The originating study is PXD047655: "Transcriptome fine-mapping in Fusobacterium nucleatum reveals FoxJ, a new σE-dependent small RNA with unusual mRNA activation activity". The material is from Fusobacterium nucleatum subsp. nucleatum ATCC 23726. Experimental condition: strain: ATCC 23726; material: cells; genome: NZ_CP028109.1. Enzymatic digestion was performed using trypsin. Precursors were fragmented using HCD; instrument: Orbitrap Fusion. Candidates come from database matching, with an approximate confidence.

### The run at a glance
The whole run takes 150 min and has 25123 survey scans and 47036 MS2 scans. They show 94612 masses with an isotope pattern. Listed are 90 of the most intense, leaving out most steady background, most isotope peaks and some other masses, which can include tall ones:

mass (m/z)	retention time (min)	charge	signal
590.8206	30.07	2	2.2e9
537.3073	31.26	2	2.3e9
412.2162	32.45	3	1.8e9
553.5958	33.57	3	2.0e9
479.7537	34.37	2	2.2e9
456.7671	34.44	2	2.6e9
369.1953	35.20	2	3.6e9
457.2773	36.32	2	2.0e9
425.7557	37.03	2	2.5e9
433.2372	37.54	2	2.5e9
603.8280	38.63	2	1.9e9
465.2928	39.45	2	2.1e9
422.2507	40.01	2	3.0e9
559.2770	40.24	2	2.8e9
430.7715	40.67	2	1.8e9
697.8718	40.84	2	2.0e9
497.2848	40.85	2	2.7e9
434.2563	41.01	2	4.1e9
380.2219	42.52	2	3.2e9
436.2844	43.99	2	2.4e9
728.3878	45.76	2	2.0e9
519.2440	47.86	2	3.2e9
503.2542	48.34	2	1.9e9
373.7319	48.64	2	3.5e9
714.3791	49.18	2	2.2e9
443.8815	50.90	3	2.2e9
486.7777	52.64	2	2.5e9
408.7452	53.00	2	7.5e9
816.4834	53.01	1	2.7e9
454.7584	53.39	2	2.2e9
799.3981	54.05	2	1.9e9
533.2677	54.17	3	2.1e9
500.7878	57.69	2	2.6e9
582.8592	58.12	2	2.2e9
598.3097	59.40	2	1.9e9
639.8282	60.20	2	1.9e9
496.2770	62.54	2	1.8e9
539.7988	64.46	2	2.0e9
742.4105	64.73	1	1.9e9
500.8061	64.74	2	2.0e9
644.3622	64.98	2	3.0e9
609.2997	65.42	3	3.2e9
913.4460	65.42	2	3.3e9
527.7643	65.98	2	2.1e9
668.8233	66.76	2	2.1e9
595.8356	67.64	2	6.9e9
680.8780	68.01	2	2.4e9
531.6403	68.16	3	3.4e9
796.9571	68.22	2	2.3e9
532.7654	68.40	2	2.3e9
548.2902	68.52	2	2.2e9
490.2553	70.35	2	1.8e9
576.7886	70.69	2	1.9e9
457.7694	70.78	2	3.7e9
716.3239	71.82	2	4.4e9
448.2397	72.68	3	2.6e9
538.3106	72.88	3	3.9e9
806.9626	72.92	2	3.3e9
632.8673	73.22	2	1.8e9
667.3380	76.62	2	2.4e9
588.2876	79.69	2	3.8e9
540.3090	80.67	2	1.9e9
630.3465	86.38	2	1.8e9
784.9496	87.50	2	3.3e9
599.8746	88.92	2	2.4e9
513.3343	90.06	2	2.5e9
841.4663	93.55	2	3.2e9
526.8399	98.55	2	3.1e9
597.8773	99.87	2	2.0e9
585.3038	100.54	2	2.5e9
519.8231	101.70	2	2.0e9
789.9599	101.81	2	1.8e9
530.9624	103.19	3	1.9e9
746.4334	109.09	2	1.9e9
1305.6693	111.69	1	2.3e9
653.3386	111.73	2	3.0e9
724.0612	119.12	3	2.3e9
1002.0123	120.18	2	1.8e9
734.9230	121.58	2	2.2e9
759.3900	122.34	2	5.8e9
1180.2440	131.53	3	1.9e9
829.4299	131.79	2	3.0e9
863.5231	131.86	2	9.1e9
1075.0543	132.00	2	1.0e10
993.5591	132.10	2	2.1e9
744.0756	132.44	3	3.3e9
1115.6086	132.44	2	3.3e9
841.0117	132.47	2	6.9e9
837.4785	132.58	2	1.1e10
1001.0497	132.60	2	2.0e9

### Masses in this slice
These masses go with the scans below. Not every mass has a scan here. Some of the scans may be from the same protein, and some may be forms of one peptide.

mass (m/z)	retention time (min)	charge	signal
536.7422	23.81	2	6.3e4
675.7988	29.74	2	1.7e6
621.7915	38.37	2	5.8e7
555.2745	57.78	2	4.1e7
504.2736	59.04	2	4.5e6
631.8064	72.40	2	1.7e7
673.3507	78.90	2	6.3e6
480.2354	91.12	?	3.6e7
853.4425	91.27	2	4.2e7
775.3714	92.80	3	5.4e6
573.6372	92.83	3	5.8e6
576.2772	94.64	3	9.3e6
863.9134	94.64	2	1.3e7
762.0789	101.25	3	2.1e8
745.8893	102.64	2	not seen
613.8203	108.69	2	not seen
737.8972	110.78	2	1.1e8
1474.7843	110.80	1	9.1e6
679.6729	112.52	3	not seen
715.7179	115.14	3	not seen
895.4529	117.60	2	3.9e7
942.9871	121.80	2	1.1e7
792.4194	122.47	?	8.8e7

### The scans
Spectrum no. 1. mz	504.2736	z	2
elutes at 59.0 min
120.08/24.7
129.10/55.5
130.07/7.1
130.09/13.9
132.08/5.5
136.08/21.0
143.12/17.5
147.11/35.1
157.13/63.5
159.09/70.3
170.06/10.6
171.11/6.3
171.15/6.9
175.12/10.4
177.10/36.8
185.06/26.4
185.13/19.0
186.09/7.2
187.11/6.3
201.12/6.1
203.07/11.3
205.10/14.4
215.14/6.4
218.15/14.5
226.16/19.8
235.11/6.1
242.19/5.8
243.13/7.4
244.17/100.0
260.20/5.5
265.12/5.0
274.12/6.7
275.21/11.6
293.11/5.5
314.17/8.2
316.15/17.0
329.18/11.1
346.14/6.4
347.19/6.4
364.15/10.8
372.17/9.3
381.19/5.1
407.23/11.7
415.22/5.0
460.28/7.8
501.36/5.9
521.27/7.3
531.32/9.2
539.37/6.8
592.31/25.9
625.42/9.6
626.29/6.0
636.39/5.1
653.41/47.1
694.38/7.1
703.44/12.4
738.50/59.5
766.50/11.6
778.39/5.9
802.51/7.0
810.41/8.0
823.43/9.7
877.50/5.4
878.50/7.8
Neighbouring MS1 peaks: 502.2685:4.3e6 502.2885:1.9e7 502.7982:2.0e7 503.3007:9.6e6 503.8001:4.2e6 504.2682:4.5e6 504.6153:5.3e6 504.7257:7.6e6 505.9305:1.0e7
Plausible peptides: {"AIEYALEAK": "99%"}
Matched peaks:
129.10: y(1)-H2O
130.09: y(1)-NH3
136.08: immonium Y
147.11: y(1)
157.13: a(2)
185.13: b(2)
201.12: y(2)-NH3
218.15: y(2)
314.17: b(3)
329.18: y(3)-H2O
346.14: int. EYA-H2O
347.19: y(3)
364.15: int. EYA
460.28: y(4)
531.32: y(5)
694.38: y(6)
823.43: y(7)
Likely also present: DDWANYPK, charge 2, m/z 504.73; its peaks: y(2) 244.17, y(3) 407.23, y(4) 521.27, y(5) 592.31, y(6) 778.39

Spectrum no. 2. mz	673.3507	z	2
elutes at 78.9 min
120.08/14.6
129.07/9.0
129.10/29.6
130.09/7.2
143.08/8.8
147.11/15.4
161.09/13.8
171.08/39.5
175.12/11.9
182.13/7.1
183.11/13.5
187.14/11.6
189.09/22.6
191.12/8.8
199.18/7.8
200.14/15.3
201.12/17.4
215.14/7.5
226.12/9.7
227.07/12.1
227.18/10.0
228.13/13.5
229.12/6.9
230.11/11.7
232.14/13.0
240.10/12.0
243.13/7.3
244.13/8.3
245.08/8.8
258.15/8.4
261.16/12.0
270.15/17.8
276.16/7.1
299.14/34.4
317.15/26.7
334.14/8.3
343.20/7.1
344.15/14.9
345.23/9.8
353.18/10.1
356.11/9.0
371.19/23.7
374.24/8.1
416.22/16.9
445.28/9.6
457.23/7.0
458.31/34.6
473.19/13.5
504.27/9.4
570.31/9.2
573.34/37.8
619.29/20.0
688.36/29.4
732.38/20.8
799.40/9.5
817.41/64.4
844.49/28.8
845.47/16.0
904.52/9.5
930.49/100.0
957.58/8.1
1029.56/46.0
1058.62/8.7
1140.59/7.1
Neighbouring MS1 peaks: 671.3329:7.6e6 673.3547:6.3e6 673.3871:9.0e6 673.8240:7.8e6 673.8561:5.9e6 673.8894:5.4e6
Plausible peptides: {"STQVIEDDILGR": "99%"}
Matched peaks:
161.09: a(2)
171.08: b(2)-H2O
175.12: y(1)
189.09: b(2)
199.18: int. IL-CO
200.14: int. QV-CO
201.12: int. DI-CO
215.14: int. IE-CO
227.07: int. ED-H2O
227.18: int. IL
228.13: int. QV
229.12: int. DI
230.11: int. TQ
232.14: y(2)
243.13: int. IE
245.08: int. ED
299.14: b(3)-H2O
317.15: b(3)
344.15: int. DDI
345.23: y(3)
416.22: b(4)
457.23: int. VIED
458.31: y(4)
473.19: int. IEDD
570.31: y(10)-H2O++
573.34: y(5)
688.36: y(6)
799.40: y(7)-H2O
817.41: y(7)
930.49: y(8)
1029.56: y(9)
1140.59: y(10)-NH3
Likely also present: STVTIGLTQALNK, charge 2, m/z 673.39; its peaks: y(1) 147.11, y(2) 261.16, y(3) 374.24, y(4) 445.28, y(8) 844.49, y(9) 957.58, y(10) 1058.62

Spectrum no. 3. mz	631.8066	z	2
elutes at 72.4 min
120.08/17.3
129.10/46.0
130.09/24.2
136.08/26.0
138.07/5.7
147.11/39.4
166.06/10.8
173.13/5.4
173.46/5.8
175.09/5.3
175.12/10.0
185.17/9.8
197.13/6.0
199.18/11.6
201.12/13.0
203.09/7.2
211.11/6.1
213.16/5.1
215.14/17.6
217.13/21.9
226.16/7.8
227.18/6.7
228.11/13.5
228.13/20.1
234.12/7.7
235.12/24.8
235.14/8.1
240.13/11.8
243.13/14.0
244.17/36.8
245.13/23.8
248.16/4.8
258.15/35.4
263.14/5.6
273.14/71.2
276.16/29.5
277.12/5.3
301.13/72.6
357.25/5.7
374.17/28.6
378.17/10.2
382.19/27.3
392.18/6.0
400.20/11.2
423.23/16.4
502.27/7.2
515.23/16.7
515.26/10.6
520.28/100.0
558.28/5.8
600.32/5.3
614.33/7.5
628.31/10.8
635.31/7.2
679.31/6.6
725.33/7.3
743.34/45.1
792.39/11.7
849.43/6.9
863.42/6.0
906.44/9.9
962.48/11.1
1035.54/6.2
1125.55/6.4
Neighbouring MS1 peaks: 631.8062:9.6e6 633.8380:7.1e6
Plausible peptides: {"HYVDIDPFEK": "99%"}
Matched peaks:
120.08: immonium F
129.10: y(1)-H2O
130.09: y(1)-NH3
136.08: immonium Y
147.11: y(1)
217.13: int. PF-CO
235.14: int. YV-CO
245.13: int. PF
258.15: y(2)-H2O
263.14: int. YV
273.14: a(2)
276.16: y(2)
277.12: int. FE
301.13: b(2)
374.17: int. PFE
378.17: int. YVD
382.19: b(3)-H2O
400.20: b(3)
423.23: y(3)
502.27: y(4)-H2O
515.23: b(4)
520.28: y(4)
600.32: a(5)
628.31: b(5)
635.31: y(5)
725.33: b(6)-H2O
743.34: b(6)
863.42: y(7)
962.48: y(8)
1125.55: y(9)

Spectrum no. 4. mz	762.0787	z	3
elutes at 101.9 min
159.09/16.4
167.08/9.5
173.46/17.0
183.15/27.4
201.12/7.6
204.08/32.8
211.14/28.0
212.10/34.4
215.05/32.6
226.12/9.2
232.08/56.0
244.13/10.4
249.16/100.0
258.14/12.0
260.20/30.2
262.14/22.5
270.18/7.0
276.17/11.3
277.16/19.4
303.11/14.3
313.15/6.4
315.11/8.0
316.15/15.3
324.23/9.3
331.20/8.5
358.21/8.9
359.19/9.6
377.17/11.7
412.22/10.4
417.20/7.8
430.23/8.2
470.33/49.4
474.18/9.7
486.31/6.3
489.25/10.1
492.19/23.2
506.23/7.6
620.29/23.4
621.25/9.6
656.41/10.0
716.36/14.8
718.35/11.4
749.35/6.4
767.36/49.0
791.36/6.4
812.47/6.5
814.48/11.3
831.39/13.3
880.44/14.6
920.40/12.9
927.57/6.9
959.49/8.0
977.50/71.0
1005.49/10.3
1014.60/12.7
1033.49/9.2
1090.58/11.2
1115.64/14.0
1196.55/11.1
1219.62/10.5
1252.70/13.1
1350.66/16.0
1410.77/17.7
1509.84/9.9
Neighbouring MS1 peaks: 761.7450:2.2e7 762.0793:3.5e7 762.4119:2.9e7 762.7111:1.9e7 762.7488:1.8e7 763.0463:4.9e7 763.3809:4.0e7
Plausible peptides: not identified
Seems to contain ions of: AC(cam)ATTGVIVSAHTSLGTWPILK, charge 3, m/z 761.74; its peaks: b(2) 232.08, y(2) 260.20, b(3) 303.11, y(4) 470.33, y(5) 656.41, y(7) 814.48, y(8) 927.57, y(9) 1014.60, y(10) 1115.64, y(11) 1252.70, y(13) 1410.77, y(14) 1509.84

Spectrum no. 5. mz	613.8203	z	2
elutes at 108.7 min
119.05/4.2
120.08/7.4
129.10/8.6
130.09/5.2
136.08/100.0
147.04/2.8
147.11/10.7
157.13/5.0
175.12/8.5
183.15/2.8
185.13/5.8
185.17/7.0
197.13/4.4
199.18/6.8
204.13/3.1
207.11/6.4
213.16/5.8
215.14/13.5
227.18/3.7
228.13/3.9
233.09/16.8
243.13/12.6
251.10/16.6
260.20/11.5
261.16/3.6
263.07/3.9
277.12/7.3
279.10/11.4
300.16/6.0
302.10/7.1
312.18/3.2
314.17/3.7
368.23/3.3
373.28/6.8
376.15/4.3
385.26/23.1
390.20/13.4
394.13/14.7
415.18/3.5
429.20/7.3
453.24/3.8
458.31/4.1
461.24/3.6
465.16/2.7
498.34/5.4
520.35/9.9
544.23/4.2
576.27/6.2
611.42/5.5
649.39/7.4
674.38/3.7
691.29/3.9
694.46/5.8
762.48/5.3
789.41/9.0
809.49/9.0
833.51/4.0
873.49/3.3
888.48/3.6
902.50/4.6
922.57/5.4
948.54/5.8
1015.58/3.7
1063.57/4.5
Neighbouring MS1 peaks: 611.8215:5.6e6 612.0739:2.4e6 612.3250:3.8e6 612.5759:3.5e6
Plausible peptides: {"YDDAIEFLLK": "99%"}
Matched peaks:
120.08: immonium F
129.10: y(1)-H2O
130.09: y(1)-NH3
136.08: immonium Y
147.11: y(1)
157.13: int. AI-CO
185.13: int. AI
199.18: int. LL-CO
215.14: int. IE-CO
227.18: int. LL
243.13: int. IE
251.10: a(2)
260.20: y(2)
261.16: int. FL
277.12: int. EF
279.10: b(2)
300.16: int. DAI
302.10: int. DDA
314.17: int. AIE
373.28: y(3)
390.20: int. IEF
394.13: b(3)
415.18: int. DDAI
429.20: int. DAIE
461.24: int. AIEF
465.16: b(4)
520.35: y(4)
649.39: y(5)
762.48: y(6)
833.51: y(7)
948.54: y(8)
1063.57: y(9)

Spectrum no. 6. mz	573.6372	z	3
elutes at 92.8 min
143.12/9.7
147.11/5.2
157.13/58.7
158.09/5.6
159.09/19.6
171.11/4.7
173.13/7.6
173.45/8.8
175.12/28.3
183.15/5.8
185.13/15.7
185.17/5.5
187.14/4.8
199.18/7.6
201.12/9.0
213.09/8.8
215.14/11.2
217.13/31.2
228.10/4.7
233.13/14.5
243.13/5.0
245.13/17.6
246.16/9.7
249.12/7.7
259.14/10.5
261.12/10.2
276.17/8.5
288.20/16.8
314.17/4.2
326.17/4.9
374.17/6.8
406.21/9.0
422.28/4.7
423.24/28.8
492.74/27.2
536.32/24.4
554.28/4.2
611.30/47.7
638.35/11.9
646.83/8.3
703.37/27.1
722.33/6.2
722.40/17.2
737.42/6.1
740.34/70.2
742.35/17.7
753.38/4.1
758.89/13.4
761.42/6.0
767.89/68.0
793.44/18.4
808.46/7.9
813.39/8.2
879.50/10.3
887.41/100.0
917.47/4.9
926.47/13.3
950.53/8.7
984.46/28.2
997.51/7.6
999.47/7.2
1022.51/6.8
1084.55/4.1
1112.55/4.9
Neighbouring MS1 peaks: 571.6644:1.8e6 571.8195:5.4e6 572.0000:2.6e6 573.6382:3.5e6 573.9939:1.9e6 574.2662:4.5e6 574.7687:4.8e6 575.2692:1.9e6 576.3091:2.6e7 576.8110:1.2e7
Plausible peptides: {"AIELNRNDAWIFTR": "99%"}
Matched peaks:
157.13: a(2)
158.09: y(1)-NH3
159.09: immonium W
175.12: y(1)
185.13: b(2)
259.14: y(2)-NH3
276.17: y(2)
314.17: b(3)
406.21: y(3)-NH3
423.24: y(3)
536.32: y(4)
646.83: y(10)++
703.37: y(11)++
722.40: y(5)
758.89: y(12)-H2O++
767.89: y(12)++
793.44: y(6)
926.47: b(8)
997.51: b(9)
1022.51: y(8)
Likely also present: YPFEGMFTR, charge 2, m/z 574.27; its peaks: b(2) 261.12, y(4) 554.28, y(5) 611.30, y(6) 740.34, y(7) 887.41, y(8) 984.46

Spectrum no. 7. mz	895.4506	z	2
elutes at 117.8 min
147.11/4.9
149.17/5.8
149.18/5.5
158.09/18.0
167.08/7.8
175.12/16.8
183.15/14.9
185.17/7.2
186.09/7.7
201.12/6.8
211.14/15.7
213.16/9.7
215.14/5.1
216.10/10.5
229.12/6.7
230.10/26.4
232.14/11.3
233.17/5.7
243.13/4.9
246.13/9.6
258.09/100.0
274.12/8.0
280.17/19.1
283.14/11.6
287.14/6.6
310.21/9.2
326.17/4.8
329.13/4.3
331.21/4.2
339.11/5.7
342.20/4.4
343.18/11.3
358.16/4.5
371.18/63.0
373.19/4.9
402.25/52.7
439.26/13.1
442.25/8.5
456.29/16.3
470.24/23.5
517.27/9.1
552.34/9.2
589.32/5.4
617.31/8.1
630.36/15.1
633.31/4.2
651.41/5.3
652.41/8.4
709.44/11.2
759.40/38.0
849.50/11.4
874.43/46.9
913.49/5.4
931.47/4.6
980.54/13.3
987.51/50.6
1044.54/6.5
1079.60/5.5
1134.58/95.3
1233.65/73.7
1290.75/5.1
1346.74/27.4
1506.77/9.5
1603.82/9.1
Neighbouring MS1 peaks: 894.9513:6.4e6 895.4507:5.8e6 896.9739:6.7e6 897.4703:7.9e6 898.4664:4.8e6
Plausible peptides: no peptide assigned
Seems to contain ions of: NAPC(cam)IVFIDEIDAVGR, charge 2, m/z 894.95; its peaks: y(1) 175.12, b(2) 186.09, y(2) 232.14, b(3) 283.14, y(3) 331.21, y(4) 402.25, y(5) 517.27, y(6) 630.36, y(7) 759.40, y(8) 874.43, y(9) 987.51, y(10) 1134.58, y(11) 1233.65, y(12) 1346.74, y(13) 1506.77, y(14) 1603.82

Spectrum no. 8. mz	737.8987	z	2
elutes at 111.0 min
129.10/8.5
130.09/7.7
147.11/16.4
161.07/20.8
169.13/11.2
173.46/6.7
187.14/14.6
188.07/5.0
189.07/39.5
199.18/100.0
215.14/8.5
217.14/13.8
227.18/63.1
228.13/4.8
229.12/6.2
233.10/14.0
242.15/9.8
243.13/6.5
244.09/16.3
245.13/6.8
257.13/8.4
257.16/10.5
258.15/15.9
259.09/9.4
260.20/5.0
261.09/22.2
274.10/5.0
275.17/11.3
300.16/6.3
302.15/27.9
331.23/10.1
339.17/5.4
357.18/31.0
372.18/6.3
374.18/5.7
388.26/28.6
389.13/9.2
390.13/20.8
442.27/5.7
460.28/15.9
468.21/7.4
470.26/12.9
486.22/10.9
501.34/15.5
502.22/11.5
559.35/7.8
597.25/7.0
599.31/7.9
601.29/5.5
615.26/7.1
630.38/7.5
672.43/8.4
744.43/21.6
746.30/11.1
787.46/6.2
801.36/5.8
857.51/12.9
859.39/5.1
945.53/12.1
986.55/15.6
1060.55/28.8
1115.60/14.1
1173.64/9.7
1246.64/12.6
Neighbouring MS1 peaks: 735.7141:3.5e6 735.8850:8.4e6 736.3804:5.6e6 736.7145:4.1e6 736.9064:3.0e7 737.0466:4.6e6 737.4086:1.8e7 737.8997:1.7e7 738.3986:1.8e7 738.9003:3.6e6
Plausible peptides: {"GMLIDSADLVEALK": "99%"}
Matched peaks:
129.10: y(1)-H2O
130.09: y(1)-NH3
147.11: y(1)
161.07: a(2)
189.07: b(2)
260.20: y(2)
274.10: int. DSA
300.16: int. ADL
302.15: b(3)
331.23: y(3)
389.13: int. DSAD
442.27: y(4)-H2O
460.28: y(4)
559.35: y(5)
672.43: y(6)
787.46: y(7)
945.53: y(9)
1060.55: y(10)
1173.64: y(11)
Likely also present: ILMEEINEILQK, charge 2, m/z 736.91; its peaks: b(2) 227.18, y(2) 275.17, y(3) 388.26, y(4) 501.34, y(5) 630.38, y(6) 744.43, y(7) 857.51, y(8) 986.55, y(9) 1115.60, y(10) 1246.64

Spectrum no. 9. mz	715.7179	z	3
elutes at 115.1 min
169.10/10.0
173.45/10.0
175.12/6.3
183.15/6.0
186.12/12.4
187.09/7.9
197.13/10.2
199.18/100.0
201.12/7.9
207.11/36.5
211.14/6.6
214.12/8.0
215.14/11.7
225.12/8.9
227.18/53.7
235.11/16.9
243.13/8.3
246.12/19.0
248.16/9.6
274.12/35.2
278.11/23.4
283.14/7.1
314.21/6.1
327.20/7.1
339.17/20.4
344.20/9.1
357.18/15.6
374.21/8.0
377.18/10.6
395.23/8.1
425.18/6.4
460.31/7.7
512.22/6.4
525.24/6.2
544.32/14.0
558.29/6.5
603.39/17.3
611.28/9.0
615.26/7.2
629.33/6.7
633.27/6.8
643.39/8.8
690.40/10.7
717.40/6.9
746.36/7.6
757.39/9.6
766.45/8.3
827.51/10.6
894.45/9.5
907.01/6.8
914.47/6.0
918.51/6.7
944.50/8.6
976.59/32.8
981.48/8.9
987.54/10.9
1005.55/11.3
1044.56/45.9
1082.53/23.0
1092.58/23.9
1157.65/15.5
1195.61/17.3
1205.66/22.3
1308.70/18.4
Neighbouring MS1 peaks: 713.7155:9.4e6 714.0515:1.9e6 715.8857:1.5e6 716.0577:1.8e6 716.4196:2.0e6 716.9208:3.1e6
Plausible peptides: {"LLSFYNVLITSHQAYFTK": "99%"}
Matched peaks:
199.18: a(2)
227.18: b(2)
248.16: y(2)
314.21: b(3)
327.20: int. NVL
377.18: int. YNV
395.23: y(3)
425.18: int. FYN
512.22: int. SFYN
558.29: y(4)
629.33: y(5)
757.39: y(6)
894.45: y(7)
981.48: y(8)
1082.53: y(9)
1195.61: y(10)
1308.70: y(11)

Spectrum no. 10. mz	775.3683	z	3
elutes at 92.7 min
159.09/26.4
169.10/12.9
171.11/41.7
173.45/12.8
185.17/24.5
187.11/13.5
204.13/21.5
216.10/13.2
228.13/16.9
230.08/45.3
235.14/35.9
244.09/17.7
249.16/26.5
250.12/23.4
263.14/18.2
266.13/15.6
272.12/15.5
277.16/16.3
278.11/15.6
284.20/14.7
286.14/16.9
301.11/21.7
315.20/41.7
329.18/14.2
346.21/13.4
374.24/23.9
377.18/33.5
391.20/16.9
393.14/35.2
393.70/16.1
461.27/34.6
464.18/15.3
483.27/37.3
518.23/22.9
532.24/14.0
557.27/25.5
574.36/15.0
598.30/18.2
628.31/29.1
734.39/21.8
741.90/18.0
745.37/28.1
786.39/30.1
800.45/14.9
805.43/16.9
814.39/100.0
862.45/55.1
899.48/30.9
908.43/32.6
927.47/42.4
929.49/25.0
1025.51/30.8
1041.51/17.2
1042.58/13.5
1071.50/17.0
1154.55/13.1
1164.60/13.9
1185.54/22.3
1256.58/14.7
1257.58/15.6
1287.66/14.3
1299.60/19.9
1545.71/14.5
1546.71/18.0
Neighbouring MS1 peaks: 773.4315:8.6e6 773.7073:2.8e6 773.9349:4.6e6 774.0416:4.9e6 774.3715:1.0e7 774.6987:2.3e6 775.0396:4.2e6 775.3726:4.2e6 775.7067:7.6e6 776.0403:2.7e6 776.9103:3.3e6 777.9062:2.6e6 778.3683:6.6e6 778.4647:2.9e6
Plausible peptides: {"LGRDDAWINEEYGAC(cam)LSGLGK": "99%"}
Matched peaks:
159.09: immonium W
171.11: b(2)
187.11: y(2)-NH3
204.13: y(2)
228.13: int. GLG
374.24: y(4)
461.27: y(5)
557.27: b(5)
574.36: y(6)
628.31: b(6)
734.39: y(7)
786.39: a(7)
805.43: y(8)
814.39: b(7)
862.45: y(9)
899.48: a(8)
927.47: b(8)
1025.51: y(10)
1041.51: b(9)
1154.55: y(11)
1299.60: b(11)

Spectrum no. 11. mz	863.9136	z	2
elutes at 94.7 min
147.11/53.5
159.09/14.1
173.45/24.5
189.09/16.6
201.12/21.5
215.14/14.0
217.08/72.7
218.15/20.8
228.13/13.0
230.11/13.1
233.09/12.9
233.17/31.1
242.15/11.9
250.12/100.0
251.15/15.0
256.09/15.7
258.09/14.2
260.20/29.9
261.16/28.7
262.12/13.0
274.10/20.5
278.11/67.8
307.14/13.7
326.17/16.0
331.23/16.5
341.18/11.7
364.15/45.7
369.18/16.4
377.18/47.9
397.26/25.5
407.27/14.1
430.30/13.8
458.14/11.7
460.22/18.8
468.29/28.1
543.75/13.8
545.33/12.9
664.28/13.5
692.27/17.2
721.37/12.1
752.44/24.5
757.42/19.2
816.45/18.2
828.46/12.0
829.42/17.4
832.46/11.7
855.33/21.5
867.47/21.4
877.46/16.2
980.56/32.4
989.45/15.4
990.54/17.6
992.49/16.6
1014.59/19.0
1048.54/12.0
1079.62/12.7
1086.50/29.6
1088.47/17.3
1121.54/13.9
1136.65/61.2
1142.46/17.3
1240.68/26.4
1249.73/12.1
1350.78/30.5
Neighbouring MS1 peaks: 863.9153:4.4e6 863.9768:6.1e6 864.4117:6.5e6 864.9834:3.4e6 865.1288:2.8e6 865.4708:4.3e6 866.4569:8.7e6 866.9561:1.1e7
Plausible peptides: {"SEFLQEC(cam)GMVDVIAK with an M+1 precursor": "90%"}
Matched peaks:
147.11: y(1)
189.09: a(2)
201.12: y(2)-NH3
217.08: b(2)
218.15: y(2)
331.23: y(3)
364.15: b(3)
430.30: y(4)
545.33: y(5)
757.42: y(7)-H2O
832.46: y(8)
992.49: y(9)
1121.54: y(10)
Likely also present: NYVTLGVIDNGIAHIK, charge 2, m/z 863.98; its peaks: y(2) 260.20, b(2) 278.11, b(3) 377.18, y(3) 397.26, y(4) 468.29, y(7) 752.44, y(8) 867.47, y(9) 980.56, y(10) 1079.62, y(11) 1136.65, y(12) 1249.73, y(13) 1350.78

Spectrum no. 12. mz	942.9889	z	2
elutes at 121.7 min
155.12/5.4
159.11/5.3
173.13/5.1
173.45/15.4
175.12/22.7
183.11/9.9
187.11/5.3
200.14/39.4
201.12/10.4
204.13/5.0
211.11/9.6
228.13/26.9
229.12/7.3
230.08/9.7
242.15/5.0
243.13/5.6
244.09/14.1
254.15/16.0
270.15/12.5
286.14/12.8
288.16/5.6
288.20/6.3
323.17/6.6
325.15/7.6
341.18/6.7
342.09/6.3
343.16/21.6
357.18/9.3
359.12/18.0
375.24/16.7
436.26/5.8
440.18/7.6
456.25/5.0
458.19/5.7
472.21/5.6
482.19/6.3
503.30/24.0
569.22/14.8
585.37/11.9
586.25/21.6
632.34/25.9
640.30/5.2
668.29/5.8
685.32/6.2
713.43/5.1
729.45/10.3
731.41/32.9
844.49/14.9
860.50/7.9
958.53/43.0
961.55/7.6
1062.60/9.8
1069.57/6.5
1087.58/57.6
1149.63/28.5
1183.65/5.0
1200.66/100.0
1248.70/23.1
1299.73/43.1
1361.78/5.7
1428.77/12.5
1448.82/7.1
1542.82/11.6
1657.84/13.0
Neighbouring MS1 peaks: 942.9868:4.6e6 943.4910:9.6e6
Plausible peptides: {"NLDNEVLENIVEQSIR": "99%"}
Matched peaks:
173.13: int. SI-CO
175.12: y(1)
183.11: int. SI-H2O
200.14: a(2)
201.12: int. SI
211.11: b(2)-NH3
228.13: b(2)
229.12: int. LD
230.08: int. DN
243.13: int. LE
244.09: int. NE
288.20: y(2)
325.15: b(3)-H2O
343.16: b(3)
357.18: int. LEN
359.12: int. DNE
375.24: y(3)
440.18: b(4)-NH3
456.25: int. NEVL
458.19: int. DNEV
472.21: int. LDNE
503.30: y(4)
569.22: b(5)-NH3
586.25: b(5)
632.34: y(5)
668.29: b(6)-NH3
685.32: b(6)
731.41: y(6)
844.49: y(7)
958.53: y(8)
1069.57: y(9)-H2O
1087.58: y(9)
1200.66: y(10)
1299.73: y(11)
1428.77: y(12)
1542.82: y(13)
1657.84: y(14)

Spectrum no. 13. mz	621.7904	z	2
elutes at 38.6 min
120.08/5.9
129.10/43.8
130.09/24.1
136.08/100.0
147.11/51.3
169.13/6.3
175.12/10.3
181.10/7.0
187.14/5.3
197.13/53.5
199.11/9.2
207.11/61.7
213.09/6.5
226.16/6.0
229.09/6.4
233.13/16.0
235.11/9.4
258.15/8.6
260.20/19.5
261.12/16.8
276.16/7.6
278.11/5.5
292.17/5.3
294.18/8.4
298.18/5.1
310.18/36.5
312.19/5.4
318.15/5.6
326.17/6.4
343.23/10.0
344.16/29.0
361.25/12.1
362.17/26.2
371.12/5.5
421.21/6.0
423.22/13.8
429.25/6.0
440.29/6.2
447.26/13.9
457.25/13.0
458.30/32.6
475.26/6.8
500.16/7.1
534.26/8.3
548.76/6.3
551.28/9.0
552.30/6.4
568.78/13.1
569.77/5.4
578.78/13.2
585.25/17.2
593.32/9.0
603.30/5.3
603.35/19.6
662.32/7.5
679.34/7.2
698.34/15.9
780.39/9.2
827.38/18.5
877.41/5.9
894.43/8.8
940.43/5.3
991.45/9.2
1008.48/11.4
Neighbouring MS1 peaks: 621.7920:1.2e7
Plausible peptides: {"AYNNTQQFEK": "99%"}
Matched peaks:
120.08: immonium F
129.10: y(1)-H2O
130.09: y(1)-NH3
136.08: immonium Y
147.11: y(1)
207.11: a(2)
235.11: b(2)
258.15: y(2)-H2O
276.16: y(2)
423.22: y(3)
534.26: y(4)-NH3
551.28: y(4)
662.32: y(5)-NH3
679.34: y(5)
780.39: y(6)
877.41: y(7)-NH3
894.43: y(7)
991.45: y(8)-NH3
1008.48: y(8)

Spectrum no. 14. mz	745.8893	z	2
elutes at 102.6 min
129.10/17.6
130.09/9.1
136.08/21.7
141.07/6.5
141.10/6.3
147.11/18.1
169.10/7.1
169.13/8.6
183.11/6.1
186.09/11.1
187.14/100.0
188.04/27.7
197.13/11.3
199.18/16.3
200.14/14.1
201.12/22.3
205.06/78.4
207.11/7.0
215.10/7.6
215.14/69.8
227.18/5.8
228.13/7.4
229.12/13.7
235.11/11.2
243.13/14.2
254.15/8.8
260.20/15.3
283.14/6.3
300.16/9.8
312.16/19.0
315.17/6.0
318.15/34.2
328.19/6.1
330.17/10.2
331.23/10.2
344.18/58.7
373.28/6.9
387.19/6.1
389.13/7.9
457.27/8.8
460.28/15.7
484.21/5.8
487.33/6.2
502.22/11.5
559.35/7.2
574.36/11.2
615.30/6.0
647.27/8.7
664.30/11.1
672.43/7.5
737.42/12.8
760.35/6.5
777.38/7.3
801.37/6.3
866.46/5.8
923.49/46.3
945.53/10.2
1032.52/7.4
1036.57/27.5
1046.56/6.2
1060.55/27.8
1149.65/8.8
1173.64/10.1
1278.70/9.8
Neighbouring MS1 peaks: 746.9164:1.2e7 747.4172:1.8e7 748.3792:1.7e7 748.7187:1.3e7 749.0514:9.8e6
Compared with scan 8, the neutral mass is about 15.98 Da heavier. Recurring here: scan 8's y(2), y(3), y(4), y(5), y(6), y(9), y(10) and y(11).
Plausible peptides: {"GM(ox)LIDSADLVEALK": "99%"}
Matched peaks:
129.10: y(1)-H2O
130.09: y(1)-NH3
141.07: b(2)-CH4SO
147.11: y(1)
205.06: b(2)
254.15: b(3)-CH4SO
260.20: y(2)
300.16: int. ADL
318.15: b(3)
328.19: int. DLV
331.23: y(3)
387.19: int. IDSA
389.13: int. DSAD
460.28: y(4)
559.35: y(5)
672.43: y(6)
945.53: y(9)
1060.55: y(10)
1173.64: y(11)

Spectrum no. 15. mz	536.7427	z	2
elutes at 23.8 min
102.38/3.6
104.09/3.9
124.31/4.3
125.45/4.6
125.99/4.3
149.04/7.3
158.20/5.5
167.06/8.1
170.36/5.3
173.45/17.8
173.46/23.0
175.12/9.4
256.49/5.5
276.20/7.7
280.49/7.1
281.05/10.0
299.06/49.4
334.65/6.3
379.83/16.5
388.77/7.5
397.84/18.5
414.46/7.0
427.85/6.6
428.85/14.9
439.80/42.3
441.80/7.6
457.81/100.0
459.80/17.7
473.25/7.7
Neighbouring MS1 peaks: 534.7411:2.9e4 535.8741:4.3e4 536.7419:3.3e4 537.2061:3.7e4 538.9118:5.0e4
Plausible peptides: unknown

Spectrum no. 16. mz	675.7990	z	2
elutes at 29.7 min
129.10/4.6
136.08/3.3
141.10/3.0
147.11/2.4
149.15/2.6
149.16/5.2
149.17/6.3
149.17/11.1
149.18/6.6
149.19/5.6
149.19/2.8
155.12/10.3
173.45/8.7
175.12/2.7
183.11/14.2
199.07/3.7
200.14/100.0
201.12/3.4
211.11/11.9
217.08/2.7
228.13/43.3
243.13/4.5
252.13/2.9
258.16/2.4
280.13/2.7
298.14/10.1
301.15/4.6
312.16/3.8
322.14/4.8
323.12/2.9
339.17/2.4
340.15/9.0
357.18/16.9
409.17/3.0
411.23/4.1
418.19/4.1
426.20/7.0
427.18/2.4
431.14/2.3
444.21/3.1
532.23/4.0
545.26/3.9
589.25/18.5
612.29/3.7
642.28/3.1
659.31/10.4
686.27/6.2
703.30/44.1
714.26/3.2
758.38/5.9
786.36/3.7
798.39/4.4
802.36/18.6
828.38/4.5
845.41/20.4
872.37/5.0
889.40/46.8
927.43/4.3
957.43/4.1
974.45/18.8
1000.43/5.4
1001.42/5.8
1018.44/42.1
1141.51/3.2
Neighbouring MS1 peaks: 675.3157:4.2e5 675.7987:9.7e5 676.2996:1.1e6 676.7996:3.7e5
Plausible peptides: unknown

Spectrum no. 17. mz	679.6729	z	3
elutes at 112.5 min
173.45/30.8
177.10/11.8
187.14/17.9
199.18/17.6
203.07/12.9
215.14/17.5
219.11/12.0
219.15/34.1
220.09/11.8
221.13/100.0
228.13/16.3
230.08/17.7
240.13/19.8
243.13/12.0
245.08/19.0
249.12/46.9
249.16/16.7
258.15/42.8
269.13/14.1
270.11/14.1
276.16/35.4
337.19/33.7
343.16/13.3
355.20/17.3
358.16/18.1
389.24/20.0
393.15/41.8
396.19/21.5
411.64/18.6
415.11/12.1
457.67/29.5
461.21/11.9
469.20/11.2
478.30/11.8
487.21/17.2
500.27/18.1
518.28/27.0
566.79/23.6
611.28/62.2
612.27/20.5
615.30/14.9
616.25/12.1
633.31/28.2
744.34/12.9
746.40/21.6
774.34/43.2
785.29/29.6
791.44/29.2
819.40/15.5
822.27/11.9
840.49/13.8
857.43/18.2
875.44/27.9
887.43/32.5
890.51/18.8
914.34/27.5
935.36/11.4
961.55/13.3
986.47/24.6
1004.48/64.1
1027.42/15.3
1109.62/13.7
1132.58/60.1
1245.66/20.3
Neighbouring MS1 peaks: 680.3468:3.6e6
Plausible peptides: {"QGTLNDYIKEEIDEIEK": "99%"}
Matched peaks:
187.14: int. TL-CO
215.14: int. TL
228.13: int. LN
230.08: int. ND
243.13: int. EI
245.08: int. DE
258.15: y(2)-H2O
269.13: b(3)-H2O
270.11: b(3)-NH3
276.16: y(2)
343.16: int. LND
358.16: int. EID
389.24: y(3)
393.15: int. NDY
487.21: int. EEID
500.27: y(4)-H2O
518.28: y(4)
566.79: y(9)++
611.28: b(6)-H2O
612.27: b(6)-NH3
615.30: y(5)-H2O
633.31: y(5)
746.40: y(6)
774.34: b(7)-H2O
819.40: y(13)++
857.43: y(7)-H2O
875.44: y(7)
887.43: b(8)-H2O
986.47: y(8)-H2O
1004.48: y(8)
1132.58: y(9)
1245.66: y(10)

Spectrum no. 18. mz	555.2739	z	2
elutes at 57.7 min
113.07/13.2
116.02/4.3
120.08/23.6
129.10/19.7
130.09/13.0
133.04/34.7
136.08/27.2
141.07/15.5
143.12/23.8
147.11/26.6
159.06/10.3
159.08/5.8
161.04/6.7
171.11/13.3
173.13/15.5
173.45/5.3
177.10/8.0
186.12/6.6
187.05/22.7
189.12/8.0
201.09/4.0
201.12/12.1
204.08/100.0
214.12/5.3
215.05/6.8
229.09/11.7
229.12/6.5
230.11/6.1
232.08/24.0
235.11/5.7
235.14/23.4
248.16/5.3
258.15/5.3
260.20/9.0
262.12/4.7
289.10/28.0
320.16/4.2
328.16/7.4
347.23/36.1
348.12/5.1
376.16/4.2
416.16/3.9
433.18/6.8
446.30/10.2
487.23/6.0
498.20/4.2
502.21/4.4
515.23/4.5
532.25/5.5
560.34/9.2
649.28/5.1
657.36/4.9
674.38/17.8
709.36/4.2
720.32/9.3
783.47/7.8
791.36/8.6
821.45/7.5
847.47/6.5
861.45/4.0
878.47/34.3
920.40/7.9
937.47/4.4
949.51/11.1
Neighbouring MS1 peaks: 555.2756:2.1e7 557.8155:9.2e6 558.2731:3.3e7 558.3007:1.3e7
Plausible peptides: {"C(cam)AGFNNVSLK": "99%"}
Matched peaks:
120.08: immonium F
129.10: y(1)-H2O
130.09: y(1)-NH3
133.04: a(1)
147.11: y(1)
173.13: int. SL-CO
186.12: int. NV-CO
201.12: int. SL
204.08: a(2)
214.12: int. NV
229.09: int. NN
232.08: b(2)
260.20: y(2)
262.12: int. FN
289.10: b(3)
328.16: int. NNV
347.23: y(3)
376.16: int. FNN
433.18: int. GFNN
446.30: y(4)
560.34: y(5)
657.36: y(6)-NH3
674.38: y(6)
821.45: y(7)
861.45: y(8)-NH3
878.47: y(8)
949.51: y(9)

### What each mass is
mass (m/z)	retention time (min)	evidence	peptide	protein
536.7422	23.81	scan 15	no label	-
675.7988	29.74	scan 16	no label	-
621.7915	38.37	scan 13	AYNNTQQFEK	Tetratricopeptide repeat protein (D5RA71)
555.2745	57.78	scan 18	C(cam)AGFNNVSLK	2-hydroxyacid dehydrogenase (Q8RG11)
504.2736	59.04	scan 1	AIEYALEAK	Tetratricopeptide repeat protein (D5RA71)
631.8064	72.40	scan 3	HYVDIDPFEK	aroB
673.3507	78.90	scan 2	STQVIEDDILGR	2-hydroxyacid dehydrogenase (Q8RG11)
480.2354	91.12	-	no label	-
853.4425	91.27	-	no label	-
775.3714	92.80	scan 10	LGRDDAWINEEYGAC(cam)LSGLGK	Tetratricopeptide repeat protein (D5RA71)
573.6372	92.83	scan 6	AIELNRNDAWIFTR	Tetratricopeptide repeat protein (D5RA71)
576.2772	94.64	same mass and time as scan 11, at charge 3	SEFLQEC(cam)GMVDVIAK with an M+1 precursor	accD
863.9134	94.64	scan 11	SEFLQEC(cam)GMVDVIAK with an M+1 precursor	accD
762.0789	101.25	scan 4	no label	-
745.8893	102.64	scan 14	GM(ox)LIDSADLVEALK	2-hydroxyacid dehydrogenase (Q8RG11)
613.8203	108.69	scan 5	YDDAIEFLLK	Tetratricopeptide repeat protein (D5RA71)
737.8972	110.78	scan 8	GMLIDSADLVEALK	2-hydroxyacid dehydrogenase (Q8RG11)
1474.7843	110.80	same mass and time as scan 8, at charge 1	GMLIDSADLVEALK	2-hydroxyacid dehydrogenase (Q8RG11)
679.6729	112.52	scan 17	QGTLNDYIKEEIDEIEK	Tetratricopeptide repeat protein (D5RA71)
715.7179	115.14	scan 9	LLSFYNVLITSHQAYFTK	2-hydroxyacid dehydrogenase (Q8RG11)
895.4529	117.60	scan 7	no label	-
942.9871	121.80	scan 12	NLDNEVLENIVEQSIR	aroB
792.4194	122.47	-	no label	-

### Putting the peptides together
- Scans 1, 5, 6, 10, 13 and 17: 6 peptides of Tetratricopeptide repeat protein (HMPREF0397_0106, D5RA71). These scans cover residues 44-53, 129-137, 207-220, 417-437, 543-552 and 775-791 of its 800 residues.
- Scans 2, 8, 9, 14 and 18: 4 peptides of 2-hydroxyacid dehydrogenase (FN0511, Q8RG11). These scans cover residues 79-88, 238-251 and 275-304 of its 335 residues.
- Scans 3 and 12: 2 peptides of Bifunctional 3-dehydroquinate synthase/phosphatase (aroB, Q8RF47). These scans cover residues 200-215 and 219-228 of its 664 residues.